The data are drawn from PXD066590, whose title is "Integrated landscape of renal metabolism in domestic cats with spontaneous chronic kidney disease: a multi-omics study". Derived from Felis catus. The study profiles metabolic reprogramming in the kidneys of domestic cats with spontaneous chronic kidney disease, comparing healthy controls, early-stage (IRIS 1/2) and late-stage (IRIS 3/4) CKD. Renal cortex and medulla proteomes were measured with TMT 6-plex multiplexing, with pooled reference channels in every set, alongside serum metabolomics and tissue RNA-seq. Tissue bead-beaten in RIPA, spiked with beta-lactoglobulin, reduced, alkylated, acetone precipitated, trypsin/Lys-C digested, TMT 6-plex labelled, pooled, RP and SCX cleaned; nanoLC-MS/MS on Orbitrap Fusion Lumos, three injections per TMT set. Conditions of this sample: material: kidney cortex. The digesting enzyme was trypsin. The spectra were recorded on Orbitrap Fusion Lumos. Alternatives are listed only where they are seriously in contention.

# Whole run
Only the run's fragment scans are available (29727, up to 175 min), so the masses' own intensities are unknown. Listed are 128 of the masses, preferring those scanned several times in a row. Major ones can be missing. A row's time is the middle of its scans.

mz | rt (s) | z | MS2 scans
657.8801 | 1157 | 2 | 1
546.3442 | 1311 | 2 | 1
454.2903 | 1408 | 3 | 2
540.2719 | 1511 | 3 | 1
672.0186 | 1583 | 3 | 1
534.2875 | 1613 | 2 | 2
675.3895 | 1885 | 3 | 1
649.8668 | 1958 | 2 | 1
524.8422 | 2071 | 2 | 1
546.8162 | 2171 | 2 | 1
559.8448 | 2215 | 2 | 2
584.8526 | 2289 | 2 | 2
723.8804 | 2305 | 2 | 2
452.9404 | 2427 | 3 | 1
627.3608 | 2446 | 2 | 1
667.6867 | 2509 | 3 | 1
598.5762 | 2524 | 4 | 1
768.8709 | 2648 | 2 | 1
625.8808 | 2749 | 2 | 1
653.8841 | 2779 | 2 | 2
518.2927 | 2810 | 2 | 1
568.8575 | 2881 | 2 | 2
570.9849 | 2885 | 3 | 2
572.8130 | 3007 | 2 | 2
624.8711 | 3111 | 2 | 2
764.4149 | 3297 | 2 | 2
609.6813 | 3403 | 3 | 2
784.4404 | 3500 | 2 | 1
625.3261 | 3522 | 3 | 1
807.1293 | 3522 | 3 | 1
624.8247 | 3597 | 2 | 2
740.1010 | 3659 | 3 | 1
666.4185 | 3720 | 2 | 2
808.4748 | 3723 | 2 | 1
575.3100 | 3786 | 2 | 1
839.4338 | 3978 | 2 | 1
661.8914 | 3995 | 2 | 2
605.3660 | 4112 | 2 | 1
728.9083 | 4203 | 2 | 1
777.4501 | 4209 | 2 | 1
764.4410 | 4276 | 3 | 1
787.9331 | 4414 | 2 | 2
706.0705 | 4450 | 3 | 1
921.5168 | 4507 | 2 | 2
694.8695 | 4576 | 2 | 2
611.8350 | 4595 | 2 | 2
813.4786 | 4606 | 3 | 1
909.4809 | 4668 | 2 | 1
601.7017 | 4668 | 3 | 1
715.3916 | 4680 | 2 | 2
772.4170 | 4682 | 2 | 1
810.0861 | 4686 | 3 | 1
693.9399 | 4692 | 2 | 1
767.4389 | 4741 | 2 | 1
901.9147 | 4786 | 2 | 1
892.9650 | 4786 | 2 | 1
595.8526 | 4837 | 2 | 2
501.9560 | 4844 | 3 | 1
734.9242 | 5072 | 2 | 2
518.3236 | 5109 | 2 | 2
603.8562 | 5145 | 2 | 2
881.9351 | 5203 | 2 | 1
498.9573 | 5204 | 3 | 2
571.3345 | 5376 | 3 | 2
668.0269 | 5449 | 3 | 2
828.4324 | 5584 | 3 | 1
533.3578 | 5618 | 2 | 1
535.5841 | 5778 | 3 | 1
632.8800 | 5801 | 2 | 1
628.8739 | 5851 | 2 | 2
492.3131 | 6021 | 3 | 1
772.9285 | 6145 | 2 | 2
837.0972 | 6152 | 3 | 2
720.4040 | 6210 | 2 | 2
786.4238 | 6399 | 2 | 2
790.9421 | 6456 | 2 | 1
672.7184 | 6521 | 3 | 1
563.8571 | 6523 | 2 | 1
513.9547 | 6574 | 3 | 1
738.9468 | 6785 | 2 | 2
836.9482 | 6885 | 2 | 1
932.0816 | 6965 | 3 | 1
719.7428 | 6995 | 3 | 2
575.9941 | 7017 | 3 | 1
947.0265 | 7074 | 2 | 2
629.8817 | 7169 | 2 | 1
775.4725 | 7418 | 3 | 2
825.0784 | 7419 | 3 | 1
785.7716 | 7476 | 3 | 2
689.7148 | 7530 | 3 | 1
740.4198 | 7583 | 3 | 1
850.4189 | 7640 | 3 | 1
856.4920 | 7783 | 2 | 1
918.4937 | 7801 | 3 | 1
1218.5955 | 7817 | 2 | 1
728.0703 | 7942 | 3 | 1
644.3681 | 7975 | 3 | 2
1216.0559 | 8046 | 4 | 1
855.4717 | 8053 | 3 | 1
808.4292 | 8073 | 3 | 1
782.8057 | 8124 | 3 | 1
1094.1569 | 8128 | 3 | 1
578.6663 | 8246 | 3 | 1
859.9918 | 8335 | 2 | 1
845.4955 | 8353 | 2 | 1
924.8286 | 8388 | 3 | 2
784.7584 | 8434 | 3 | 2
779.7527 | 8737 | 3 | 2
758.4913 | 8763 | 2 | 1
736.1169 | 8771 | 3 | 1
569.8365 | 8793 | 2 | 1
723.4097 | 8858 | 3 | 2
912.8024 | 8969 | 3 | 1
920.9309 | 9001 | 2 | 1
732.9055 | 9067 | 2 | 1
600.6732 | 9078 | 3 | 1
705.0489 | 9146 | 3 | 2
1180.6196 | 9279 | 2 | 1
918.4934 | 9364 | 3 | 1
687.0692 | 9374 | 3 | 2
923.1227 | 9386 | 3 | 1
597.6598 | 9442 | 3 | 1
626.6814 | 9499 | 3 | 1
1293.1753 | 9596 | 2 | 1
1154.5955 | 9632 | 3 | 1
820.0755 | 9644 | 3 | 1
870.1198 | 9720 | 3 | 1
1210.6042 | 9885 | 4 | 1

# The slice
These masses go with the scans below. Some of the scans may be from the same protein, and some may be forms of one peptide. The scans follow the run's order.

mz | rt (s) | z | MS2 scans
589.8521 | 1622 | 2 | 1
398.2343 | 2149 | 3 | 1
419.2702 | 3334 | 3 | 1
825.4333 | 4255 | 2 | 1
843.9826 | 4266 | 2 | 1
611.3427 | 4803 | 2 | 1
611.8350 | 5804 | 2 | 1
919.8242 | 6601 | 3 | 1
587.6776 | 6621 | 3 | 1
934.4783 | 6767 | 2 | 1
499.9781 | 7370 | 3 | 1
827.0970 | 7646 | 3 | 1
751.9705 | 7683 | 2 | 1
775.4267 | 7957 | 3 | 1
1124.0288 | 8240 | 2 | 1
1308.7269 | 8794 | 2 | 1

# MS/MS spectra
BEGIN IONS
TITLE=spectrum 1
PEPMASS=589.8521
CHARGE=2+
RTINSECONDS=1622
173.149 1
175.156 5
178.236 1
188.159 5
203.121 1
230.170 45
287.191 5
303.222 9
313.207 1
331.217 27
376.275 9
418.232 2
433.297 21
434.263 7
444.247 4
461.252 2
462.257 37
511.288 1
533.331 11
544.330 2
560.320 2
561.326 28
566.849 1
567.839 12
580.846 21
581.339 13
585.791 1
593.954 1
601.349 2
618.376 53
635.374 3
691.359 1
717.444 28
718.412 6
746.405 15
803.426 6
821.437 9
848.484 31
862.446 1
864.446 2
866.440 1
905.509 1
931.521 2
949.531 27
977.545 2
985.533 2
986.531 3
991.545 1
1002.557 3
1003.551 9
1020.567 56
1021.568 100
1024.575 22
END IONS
Ions assigned:
376.275,y1 +K[+229.1629]
433.297,y2 +G
618.376,y4 +GQ
717.444,y5 +V
848.484,y6 +M
331.217,b1 +[+229.1629]-T
462.257,b2 +M
561.326,b3 +V
746.405,b5 +GQ
803.426,b6 +G
544.330,y3-17
601.349,y4-17
444.247,b2-18
303.222,a1
434.263,a2
533.331,a3
718.412,a5
580.846,parent-18(2+)
581.339,parent-17(2+)
230.170,whole tag
Best hit: [+229.1629]-TMVGQGK[+229.1629], probability 0.98

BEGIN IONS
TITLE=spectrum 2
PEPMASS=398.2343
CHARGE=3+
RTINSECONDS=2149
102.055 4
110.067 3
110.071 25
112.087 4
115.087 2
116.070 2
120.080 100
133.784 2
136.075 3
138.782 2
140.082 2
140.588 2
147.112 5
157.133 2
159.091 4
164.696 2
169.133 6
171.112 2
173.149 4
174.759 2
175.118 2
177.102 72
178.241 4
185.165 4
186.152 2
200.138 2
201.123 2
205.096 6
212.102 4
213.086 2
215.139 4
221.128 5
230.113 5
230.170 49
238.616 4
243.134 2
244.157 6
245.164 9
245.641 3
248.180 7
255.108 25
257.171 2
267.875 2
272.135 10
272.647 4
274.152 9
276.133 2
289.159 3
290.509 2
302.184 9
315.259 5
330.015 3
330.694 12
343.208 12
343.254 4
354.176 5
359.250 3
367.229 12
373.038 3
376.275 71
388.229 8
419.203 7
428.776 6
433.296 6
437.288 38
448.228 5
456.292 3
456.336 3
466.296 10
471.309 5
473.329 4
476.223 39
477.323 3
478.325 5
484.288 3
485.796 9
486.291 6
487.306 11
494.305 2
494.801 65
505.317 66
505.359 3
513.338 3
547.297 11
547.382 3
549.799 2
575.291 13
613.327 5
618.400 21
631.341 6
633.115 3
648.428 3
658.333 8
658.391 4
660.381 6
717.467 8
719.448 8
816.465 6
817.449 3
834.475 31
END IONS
Ions assigned:
376.275,y1 +K[+229.1629]
505.317,y2 +E
618.400,y3 +L
717.467,y4 +V
437.288,y5(2+) +R
494.801,y6(2+) +D
205.096,b2 +GF
476.223,b4 +DR
238.616,b4(2+)
575.291,b5 +V
359.250,y1-17
487.306,y2-18
244.157,y2-18(2+)
428.776,y5-17(2+)
485.796,y6-18(2+)
486.291,y6-17(2+)
177.102,a2
448.228,a4
547.297,a5
215.139,internal LE-28
243.134,internal LE
272.135,internal DR
419.203,internal FDR
484.288,internal DRVL
102.055,immonium E
112.087,immonium R-17
120.080,immonium F
230.170,whole tag
Best hit: GFDRVLEK[+229.1629], probability 0.99

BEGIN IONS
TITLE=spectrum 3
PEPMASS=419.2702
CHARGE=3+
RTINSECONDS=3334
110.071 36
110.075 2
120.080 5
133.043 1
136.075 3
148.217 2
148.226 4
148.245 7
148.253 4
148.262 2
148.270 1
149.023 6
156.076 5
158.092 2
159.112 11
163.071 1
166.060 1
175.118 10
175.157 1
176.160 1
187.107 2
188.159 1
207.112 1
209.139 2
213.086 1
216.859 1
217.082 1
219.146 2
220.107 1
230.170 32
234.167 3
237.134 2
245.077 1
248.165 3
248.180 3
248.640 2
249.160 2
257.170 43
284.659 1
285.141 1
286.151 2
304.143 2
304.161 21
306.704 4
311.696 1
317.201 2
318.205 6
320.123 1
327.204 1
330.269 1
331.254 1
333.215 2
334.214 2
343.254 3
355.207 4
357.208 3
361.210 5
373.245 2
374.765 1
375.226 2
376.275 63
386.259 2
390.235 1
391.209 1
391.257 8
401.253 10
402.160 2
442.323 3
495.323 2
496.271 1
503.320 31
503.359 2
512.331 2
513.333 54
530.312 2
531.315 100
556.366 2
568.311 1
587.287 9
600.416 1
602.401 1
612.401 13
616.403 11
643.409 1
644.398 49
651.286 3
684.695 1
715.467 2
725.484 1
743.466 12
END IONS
Ions assigned:
376.275,y1 +K[+229.1629]
513.333,y2 +H
257.170,y2(2+)
612.401,y3 +V
306.704,y3(2+)
725.484,y4 +I
361.210,b1 +[+229.1629]-M
531.315,b3 +GL
644.398,b4 +I
743.466,b5 +V
495.323,y2-18
333.215,a1
390.235,a2
503.320,a3
616.403,a4
715.467,a5
209.139,internal VH-28
237.134,internal VH
110.071,immonium H
230.170,whole tag
Best hit: [+229.1629]-MGLIVHK[+229.1629], probability 0.95

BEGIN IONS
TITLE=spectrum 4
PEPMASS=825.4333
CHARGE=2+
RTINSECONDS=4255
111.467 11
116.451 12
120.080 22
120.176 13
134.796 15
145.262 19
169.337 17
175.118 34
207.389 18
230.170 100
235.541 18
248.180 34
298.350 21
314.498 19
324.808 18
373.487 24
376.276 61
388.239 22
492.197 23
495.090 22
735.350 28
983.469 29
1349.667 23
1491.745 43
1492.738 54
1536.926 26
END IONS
Ions assigned:
376.276,y1 +K[+229.1629]
1349.667,y9
388.239,b2 +[+229.1629]-AS
735.350,b5 +SEM
983.469,b7 +TF
120.080,immonium F
230.170,whole tag
Best hit: [+229.1629]-ASSEMTFYQK[+229.1629], probability 0.99

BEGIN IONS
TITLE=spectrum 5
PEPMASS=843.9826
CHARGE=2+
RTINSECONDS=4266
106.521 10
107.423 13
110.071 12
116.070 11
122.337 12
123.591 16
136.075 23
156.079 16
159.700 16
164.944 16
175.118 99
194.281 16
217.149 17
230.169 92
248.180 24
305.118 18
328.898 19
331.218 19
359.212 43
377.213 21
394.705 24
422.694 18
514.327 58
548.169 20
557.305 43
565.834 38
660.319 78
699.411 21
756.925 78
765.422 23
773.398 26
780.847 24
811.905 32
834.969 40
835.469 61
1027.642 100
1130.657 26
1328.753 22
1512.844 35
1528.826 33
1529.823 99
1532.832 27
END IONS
Ions assigned:
175.118,y1 +R
557.305,y5
1027.642,y7 +LK[+229.1629]
514.327,y7(2+)
1328.753,y9 +WD
359.212,b1 +[+229.1629]-E
660.319,b3 +WD
773.398,b4 +L
1130.657,b5 +K[+229.1629]
565.834,b5(2+)
699.411,b8(2+) +PVA
1512.844,b9 +D
756.925,b9(2+)
331.218,a1
834.969,parent-18(2+)
835.469,parent-17(2+)
230.169,whole tag
Best hit: [+229.1629]-EWDLK[+229.1629]PVADR, probability 0.99

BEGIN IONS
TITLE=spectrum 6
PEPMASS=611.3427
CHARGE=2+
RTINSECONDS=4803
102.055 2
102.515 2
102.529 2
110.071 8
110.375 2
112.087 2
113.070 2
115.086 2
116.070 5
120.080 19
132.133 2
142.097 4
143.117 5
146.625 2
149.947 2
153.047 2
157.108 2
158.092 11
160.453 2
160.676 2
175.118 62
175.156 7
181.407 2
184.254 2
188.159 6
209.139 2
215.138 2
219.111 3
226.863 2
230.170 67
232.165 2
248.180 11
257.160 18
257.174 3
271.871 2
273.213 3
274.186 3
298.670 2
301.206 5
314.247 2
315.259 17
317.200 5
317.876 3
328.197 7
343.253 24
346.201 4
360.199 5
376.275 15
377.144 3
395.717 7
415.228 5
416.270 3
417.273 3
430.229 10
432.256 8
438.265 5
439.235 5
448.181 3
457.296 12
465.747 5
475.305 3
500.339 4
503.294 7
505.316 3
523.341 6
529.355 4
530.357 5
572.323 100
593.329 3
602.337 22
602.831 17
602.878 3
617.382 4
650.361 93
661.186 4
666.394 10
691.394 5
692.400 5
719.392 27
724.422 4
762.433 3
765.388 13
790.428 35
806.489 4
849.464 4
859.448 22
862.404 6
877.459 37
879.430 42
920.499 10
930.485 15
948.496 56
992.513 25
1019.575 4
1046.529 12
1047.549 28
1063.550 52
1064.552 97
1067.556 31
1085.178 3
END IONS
Ions assigned:
175.118,y1 +R
274.186,y2 +V
432.256,y4 +SA
503.294,y5 +A
650.361,y6 +F
765.388,y7 +D
879.430,y8 +N
343.253,b1 +[+229.1629]-L
457.296,b2 +N
572.323,b3 +D
719.392,b4 +F
790.428,b5 +A
877.459,b6 +S
948.496,b7 +A
157.108,y1-18
158.092,y1-17
257.160,y2-17
328.197,y3-17
415.228,y4-17
862.404,y8-17
859.448,b6-18
930.485,b7-18
315.259,a1
691.394,a4
762.433,a5
849.464,a6
920.499,a7
602.337,parent-18(2+)
602.831,parent-17(2+)
219.111,internal FA
377.144,internal NDF
448.181,internal NDFA
112.087,immonium R-17
120.080,immonium F
230.170,whole tag
Best hit: [+229.1629]-LNDFASAVR, probability 0.99

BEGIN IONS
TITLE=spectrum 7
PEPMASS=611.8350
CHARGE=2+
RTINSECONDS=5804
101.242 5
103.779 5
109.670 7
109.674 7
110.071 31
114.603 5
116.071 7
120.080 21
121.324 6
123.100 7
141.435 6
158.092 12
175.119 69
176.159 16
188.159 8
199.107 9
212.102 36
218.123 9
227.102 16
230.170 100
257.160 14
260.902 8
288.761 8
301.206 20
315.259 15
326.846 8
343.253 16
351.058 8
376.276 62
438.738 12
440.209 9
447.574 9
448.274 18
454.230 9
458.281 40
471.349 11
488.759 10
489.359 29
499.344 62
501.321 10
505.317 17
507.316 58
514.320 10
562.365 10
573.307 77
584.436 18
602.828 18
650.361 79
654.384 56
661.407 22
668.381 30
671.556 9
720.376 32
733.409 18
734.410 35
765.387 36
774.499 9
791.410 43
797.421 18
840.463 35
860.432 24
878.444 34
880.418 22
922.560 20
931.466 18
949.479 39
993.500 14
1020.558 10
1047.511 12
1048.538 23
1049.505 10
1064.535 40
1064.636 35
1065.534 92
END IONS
Against scan 6, the neutral mass is about 0.98 Da heavier. Shared peaks include that scan's b1, y1, y6 and y7. Shifted by that mass: that scan's b2 to 458.281, b3 to 573.307, b4 to 720.376, b5 to 791.410, b6 to 878.444.
Ions assigned:
175.119,y1 +R
650.361,y6
765.387,y7 +D
880.418,y8 +N[+0.9840]
343.253,b1 +[+229.1629]-L
458.281,b2 +N[+0.9840]
573.307,b3 +D
720.376,b4 +F
791.410,b5 +A
878.444,b6 +S
949.479,b7 +A
158.092,y1-17
257.160,y2-17
860.432,b6-18
931.466,b7-18
315.259,a1
602.828,parent-18(2+)
120.080,immonium F
230.170,whole tag
Best hit: [+229.1629]-LN[+0.9840]DFASAVR, probability 0.99

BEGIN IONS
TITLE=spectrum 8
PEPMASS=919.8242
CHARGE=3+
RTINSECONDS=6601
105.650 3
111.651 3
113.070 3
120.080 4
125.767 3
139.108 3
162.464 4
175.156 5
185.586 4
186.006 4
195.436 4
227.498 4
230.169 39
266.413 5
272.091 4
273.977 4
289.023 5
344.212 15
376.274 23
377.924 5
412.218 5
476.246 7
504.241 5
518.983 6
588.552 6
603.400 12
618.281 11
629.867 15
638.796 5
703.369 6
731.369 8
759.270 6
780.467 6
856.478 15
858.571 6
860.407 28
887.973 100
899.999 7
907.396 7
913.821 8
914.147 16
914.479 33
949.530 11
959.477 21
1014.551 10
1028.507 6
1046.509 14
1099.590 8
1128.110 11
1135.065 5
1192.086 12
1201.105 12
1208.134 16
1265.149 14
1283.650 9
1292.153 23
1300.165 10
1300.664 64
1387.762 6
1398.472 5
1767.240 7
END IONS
Ions assigned:
376.274,y1 +K[+229.1629]
603.400,y3 +NL
629.867,y8(2+)
1387.762,y9 +E
856.478,y12(2+) +PNL
899.999,y13(2+) +S
949.530,y14(2+) +V
344.212,b1 +[+229.1629]-N
504.241,b2 +C[+57.0215]
618.281,b4 +GG
731.369,b5 +L
860.407,b6 +E
959.477,b7 +V
1046.509,b8 +S
1135.065,b18(2+)
1028.507,b8-18
476.246,a2
703.369,a5
913.821,parent-18(3+)
914.147,parent-17(3+)
412.218,internal SPNL
230.169,whole tag
914.479,parent-17(3+) M+1
Best hit: [+229.1629]-NC[+57.0215]GGLEVSPNLEQLREENLK[+229.1629], probability 0.99

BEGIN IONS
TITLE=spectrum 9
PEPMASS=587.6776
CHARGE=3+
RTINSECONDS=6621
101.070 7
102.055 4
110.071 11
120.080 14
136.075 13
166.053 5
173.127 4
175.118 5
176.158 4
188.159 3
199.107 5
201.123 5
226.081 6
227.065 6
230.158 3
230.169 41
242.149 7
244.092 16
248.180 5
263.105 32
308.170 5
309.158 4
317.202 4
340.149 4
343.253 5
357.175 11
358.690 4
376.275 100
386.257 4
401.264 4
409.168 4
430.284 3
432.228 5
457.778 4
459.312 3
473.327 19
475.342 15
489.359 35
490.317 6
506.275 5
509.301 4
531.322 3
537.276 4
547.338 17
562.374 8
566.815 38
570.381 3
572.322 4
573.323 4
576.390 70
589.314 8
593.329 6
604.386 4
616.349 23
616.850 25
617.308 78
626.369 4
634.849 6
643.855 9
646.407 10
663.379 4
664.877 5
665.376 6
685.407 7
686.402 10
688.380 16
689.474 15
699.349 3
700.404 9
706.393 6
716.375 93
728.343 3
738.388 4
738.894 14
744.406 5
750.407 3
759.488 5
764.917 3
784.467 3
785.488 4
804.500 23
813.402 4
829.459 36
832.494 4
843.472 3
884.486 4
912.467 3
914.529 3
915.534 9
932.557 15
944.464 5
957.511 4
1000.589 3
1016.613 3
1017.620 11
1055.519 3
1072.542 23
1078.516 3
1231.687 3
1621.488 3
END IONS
Ions assigned:
376.275,y1 +K[+229.1629]
489.359,y2 +L
576.390,y3 +S
689.474,y4 +I
804.500,y5 +D
932.557,y6 +Q
317.202,b1 +[+229.1629]-S
432.228,b2 +D
617.308,b4 +GQ
716.375,b5 +V
829.459,b6 +I
957.511,b7 +Q
1072.542,b8 +D
915.534,y6-17
457.778,y6-18(2+)
699.349,b5-17
1055.519,b8-17
589.314,a4
688.380,a5
173.127,internal IS-28
201.123,internal IS
242.149,internal IQ
244.092,internal QD
357.175,internal IQD
101.070,immonium Q
230.169,whole tag
Best hit: [+229.1629]-SDGQVIQDISLK[+229.1629], probability 0.99

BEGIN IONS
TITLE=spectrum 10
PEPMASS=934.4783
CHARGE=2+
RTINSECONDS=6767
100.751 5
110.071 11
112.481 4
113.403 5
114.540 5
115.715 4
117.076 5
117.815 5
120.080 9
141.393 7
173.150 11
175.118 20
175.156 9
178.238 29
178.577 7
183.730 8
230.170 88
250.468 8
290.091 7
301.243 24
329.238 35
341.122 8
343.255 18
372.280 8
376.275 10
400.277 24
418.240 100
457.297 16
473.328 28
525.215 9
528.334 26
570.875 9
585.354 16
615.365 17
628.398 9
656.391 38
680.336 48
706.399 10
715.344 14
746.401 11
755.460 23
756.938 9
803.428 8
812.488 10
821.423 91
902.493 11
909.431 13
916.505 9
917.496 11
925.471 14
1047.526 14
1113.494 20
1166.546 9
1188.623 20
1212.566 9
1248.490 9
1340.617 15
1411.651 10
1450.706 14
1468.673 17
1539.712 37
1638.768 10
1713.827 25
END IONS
Ions assigned:
175.118,y1 +R
418.240,y4 +GVS
680.336,y6 +FD
1113.494,y11
1212.566,y12 +V
1340.617,y14 +GA
1411.651,y15 +A
1468.673,y16 +G
1539.712,y17 +A
329.238,b1 +[+229.1629]-V
400.277,b2 +A
457.297,b3 +G
528.334,b4 +A
585.354,b5 +G
656.391,b6 +A
755.460,b7 +V
812.488,b8 +G
1188.623,b12
1450.706,b14 +FD
301.243,a1
372.280,a2
628.398,a6
925.471,parent-18(2+)
120.080,immonium F
230.170,whole tag
Best hit: [+229.1629]-VAGAGAVGFGGDFDGVSR, probability 0.99

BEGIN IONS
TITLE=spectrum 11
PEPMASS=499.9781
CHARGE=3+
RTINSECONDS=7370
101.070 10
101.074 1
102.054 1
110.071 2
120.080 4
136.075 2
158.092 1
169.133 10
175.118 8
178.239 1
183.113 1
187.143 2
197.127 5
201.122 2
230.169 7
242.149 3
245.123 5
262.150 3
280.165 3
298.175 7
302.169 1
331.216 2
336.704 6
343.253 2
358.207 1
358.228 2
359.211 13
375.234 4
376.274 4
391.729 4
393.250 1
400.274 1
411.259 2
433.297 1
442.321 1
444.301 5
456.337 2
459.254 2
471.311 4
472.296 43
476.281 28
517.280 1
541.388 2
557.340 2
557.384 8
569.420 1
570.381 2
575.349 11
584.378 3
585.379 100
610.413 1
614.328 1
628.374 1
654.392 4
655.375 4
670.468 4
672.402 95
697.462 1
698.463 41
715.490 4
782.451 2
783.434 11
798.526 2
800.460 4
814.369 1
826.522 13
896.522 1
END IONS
Ions assigned:
175.118,y1 +R
262.150,y2 +S
375.234,y3 +I
476.281,y4 +T
575.349,y5 +V
672.402,y6 +P
336.704,y6(2+)
800.460,y7 +Q
359.211,b1 +[+229.1629]-E
472.296,b2 +L
585.379,b3 +L
698.463,b4 +L
826.522,b5 +Q
158.092,y1-17
245.123,y2-17
358.207,y3-17
459.254,y4-17
557.340,y5-18
654.392,y6-18
655.375,y6-17
782.451,y7-18
783.434,y7-17
391.729,y7-18(2+)
896.522,y8-17
331.216,a1
444.301,a2
557.384,a3
670.468,a4
798.526,a5
169.133,internal PV-28
183.113,internal VT-18
197.127,internal PV
201.122,internal VT
242.149,internal LQ
280.165,internal PVT-18
298.175,internal PVT
302.169,internal TIS
411.259,internal PVTI
101.070,immonium Q
102.054,immonium E
230.169,whole tag
Best hit: [+229.1629]-ELLLQPVTISR, probability 0.99

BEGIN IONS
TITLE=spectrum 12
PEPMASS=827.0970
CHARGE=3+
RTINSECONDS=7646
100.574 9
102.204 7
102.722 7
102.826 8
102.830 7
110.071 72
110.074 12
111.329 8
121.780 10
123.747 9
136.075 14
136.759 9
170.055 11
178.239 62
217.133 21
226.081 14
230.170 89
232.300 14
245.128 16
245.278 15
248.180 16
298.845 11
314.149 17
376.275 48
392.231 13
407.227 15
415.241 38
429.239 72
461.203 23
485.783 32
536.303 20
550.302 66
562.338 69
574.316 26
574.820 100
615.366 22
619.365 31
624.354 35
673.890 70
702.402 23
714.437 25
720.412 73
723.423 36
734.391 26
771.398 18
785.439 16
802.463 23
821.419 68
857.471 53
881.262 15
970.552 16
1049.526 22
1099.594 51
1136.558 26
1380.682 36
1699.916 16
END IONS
Ions assigned:
376.275,y1 +K[+229.1629]
562.338,y3 +GE
734.391,y5 +GD
821.419,y6 +S
1049.526,y8 +EV
1136.558,y9 +S
1380.682,y11 +PF
619.365,b3 +[+229.1629]-EIF
720.412,b4 +T
857.471,b5 +H
429.239,b5(2+)
970.552,b6 +L
485.783,b6(2+)
1099.594,b7 +E
550.302,b7(2+)
702.402,b4-18
771.398,b11-18(2+)
217.133,internal PF-28
245.128,internal PF
461.203,internal EPFS
110.071,immonium H
230.170,whole tag
Best hit: [+229.1629]-EIFTHLEPFSEVSGDGEK[+229.1629], probability 0.99

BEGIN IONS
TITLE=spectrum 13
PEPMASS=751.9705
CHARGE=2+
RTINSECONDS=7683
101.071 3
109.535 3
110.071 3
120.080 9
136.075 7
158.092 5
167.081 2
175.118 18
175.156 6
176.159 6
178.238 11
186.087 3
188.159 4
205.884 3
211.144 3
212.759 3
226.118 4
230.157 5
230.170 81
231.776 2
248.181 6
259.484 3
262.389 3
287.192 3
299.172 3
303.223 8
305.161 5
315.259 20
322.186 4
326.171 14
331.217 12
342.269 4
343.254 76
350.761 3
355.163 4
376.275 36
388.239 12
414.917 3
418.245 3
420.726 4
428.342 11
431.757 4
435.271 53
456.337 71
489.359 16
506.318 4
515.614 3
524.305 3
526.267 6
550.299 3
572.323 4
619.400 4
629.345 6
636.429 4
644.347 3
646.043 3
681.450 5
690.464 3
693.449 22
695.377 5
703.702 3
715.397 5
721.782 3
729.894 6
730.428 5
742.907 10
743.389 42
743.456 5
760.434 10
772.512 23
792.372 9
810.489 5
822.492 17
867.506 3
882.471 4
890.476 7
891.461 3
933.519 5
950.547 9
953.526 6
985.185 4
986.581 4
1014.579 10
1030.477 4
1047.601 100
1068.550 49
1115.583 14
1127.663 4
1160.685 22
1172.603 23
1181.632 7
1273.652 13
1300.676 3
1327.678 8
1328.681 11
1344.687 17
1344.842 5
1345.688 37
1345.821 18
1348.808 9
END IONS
Ions assigned:
376.275,y1 +K[+229.1629]
489.359,y2 +L
636.429,y3 +F
693.449,y4 +G
822.492,y5 +E
950.547,y6 +Q
1047.601,y7 +P
524.305,y7(2+)
1160.685,y8 +L
343.254,b1 +[+229.1629]-L
456.337,b2 +L
681.450,b4 +PQ
810.489,b5 +E
867.506,b6 +G
1014.579,b7 +F
1127.663,b8 +L
619.400,y3-17
933.519,y6-17
315.259,a1
428.342,a2
986.581,a7
743.456,parent-17(2+)
355.163,internal PQE
101.071,immonium Q
120.080,immonium F
230.170,whole tag
Best hit: [+229.1629]-LLPQEGFLK[+229.1629], probability 0.99

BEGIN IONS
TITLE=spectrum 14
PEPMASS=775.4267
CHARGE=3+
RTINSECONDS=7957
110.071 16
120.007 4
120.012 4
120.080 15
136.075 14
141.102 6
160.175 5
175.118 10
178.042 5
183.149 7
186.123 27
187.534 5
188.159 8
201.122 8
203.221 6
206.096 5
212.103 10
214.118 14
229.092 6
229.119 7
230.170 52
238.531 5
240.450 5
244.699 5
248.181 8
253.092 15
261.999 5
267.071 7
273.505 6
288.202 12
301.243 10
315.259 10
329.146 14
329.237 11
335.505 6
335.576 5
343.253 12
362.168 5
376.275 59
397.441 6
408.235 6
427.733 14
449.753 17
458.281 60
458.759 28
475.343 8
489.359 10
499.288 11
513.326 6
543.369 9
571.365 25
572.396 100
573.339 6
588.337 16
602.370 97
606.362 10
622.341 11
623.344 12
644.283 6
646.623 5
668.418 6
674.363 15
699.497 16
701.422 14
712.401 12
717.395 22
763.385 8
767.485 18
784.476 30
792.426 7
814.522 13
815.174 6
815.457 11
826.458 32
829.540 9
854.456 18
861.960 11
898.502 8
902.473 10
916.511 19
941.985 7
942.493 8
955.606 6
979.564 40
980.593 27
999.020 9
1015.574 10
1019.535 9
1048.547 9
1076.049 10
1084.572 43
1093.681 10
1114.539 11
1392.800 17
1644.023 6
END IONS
Ions assigned:
376.275,y1 +K[+229.1629]
602.370,y3 +PE
717.395,y4 +D
854.456,y5 +H
427.733,y5(2+)
329.237,b1 +[+229.1629]-V
588.337,b4 +MGA
701.422,b5 +L
815.457,b6 +N
916.511,b7 +T
1015.574,b8 +V
861.960,b14(2+)
499.288,b3-18
898.502,b7-18
301.243,a1
110.071,immonium H
230.170,whole tag
Best hit: [+229.1629]-VMGALNTVVENLHDPEK[+229.1629], probability 0.99

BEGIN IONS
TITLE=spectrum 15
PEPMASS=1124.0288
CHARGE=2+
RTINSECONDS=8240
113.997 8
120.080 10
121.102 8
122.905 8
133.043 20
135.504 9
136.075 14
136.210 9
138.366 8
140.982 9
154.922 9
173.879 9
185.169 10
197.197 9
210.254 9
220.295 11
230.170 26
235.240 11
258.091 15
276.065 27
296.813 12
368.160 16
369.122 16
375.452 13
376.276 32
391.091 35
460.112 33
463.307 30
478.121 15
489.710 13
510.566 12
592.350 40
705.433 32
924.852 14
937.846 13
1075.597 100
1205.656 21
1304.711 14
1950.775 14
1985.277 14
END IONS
Ions assigned:
376.276,y1 +K[+229.1629]
463.307,y2 +S
592.350,y3 +E
705.433,y4 +I
1075.597,y7 +PC[+57.0215]I
276.065,b2 +C[+57.0215]D
391.091,b3 +D
478.121,b4 +S
460.112,b4-18
133.043,a1
258.091,internal PC[+57.0215]
368.160,internal GYF
120.080,immonium F
136.075,immonium Y
230.170,whole tag
Best hit: C[+57.0215]DDSVGYFVEPC[+57.0215]IIESK[+229.1629], probability 0.99

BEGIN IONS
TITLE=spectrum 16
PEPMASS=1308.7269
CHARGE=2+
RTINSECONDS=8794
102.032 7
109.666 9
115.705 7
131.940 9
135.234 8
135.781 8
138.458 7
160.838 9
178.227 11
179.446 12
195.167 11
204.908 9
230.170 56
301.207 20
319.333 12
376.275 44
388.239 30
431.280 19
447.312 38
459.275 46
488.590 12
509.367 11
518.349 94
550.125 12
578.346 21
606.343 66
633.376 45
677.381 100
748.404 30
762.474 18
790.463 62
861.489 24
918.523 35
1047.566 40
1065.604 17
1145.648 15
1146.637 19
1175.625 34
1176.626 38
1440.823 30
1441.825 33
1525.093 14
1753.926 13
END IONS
Ions assigned:
376.275,y1 +K[+229.1629]
447.312,y2 +A
518.349,y3 +A
633.376,y4 +D
748.404,y5 +D
861.489,y6 +I
1440.823,y12
301.207,b1 +[+229.1629]-A
388.239,b2 +S
459.275,b3 +A
606.343,b4 +F
677.381,b5 +A
790.463,b6 +L
918.523,b7 +Q
1047.566,b8 +E
1175.625,b9 +Q
431.280,a3
578.346,a4
762.474,a6
230.170,whole tag
1176.626,b9 M+1
1441.825,y12 M+1
Best hit: [+229.1629]-ASAFALQEQPVVNAVIDDAAK[+229.1629] selected as M+1, probability 0.99

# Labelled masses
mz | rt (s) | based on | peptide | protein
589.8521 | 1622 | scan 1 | [+229.1629]-TMVGQGK[+229.1629] | ALDH4A1
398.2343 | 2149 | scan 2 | GFDRVLEK[+229.1629] | ACOT13
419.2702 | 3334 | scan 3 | [+229.1629]-MGLIVHK[+229.1629] | HOGA1
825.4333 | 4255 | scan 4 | [+229.1629]-ASSEMTFYQK[+229.1629] | OXA1L
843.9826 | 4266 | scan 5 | [+229.1629]-EWDLK[+229.1629]PVADR | ALDH4A1
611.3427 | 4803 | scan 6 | [+229.1629]-LNDFASAVR | COX5A
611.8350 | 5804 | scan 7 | [+229.1629]-LN[+0.9840]DFASAVR | COX5A
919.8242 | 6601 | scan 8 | [+229.1629]-NC[+57.0215]GGLEVSPNLEQLREENLK[+229.1629] | WWC1
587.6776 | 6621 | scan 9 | [+229.1629]-SDGQVIQDISLK[+229.1629] | DENND10
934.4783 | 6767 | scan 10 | [+229.1629]-VAGAGAVGFGGDFDGVSR | DPEP1
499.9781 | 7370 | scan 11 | [+229.1629]-ELLLQPVTISR | TPRG1L
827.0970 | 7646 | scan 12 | [+229.1629]-EIFTHLEPFSEVSGDGEK[+229.1629] | DENND10
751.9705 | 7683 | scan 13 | [+229.1629]-LLPQEGFLK[+229.1629] | OXA1L
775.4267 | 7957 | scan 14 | [+229.1629]-VMGALNTVVENLHDPEK[+229.1629] | CYGB
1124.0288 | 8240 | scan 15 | C[+57.0215]DDSVGYFVEPC[+57.0215]IIESK[+229.1629] | ALDH4A1
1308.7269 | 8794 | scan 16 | [+229.1629]-ASAFALQEQPVVNAVIDDAAK[+229.1629] selected as M+1 | DLST

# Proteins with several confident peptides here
- Scans 1, 5 and 15: 3 peptides of Multifunctional fusion protein (ALDH4A1, A0ABI7YPM2). These scans cover residues 115-124, 147-153 and 421-437 of its 607 residues.
- Scans 4 and 13: 2 peptides of Membrane insertase YidC/Oxa/ALB C-terminal domain-containing protein (OXA1L, A0ABI7XJ16). These scans cover residues 198-207 and 355-363 of its 436 residues.
- Scans 9 and 12: 2 peptides of DENN domain containing 10 (DENND10, A0ABI7WR97). These scans cover residues 293-304 and 307-324 of its 357 residues.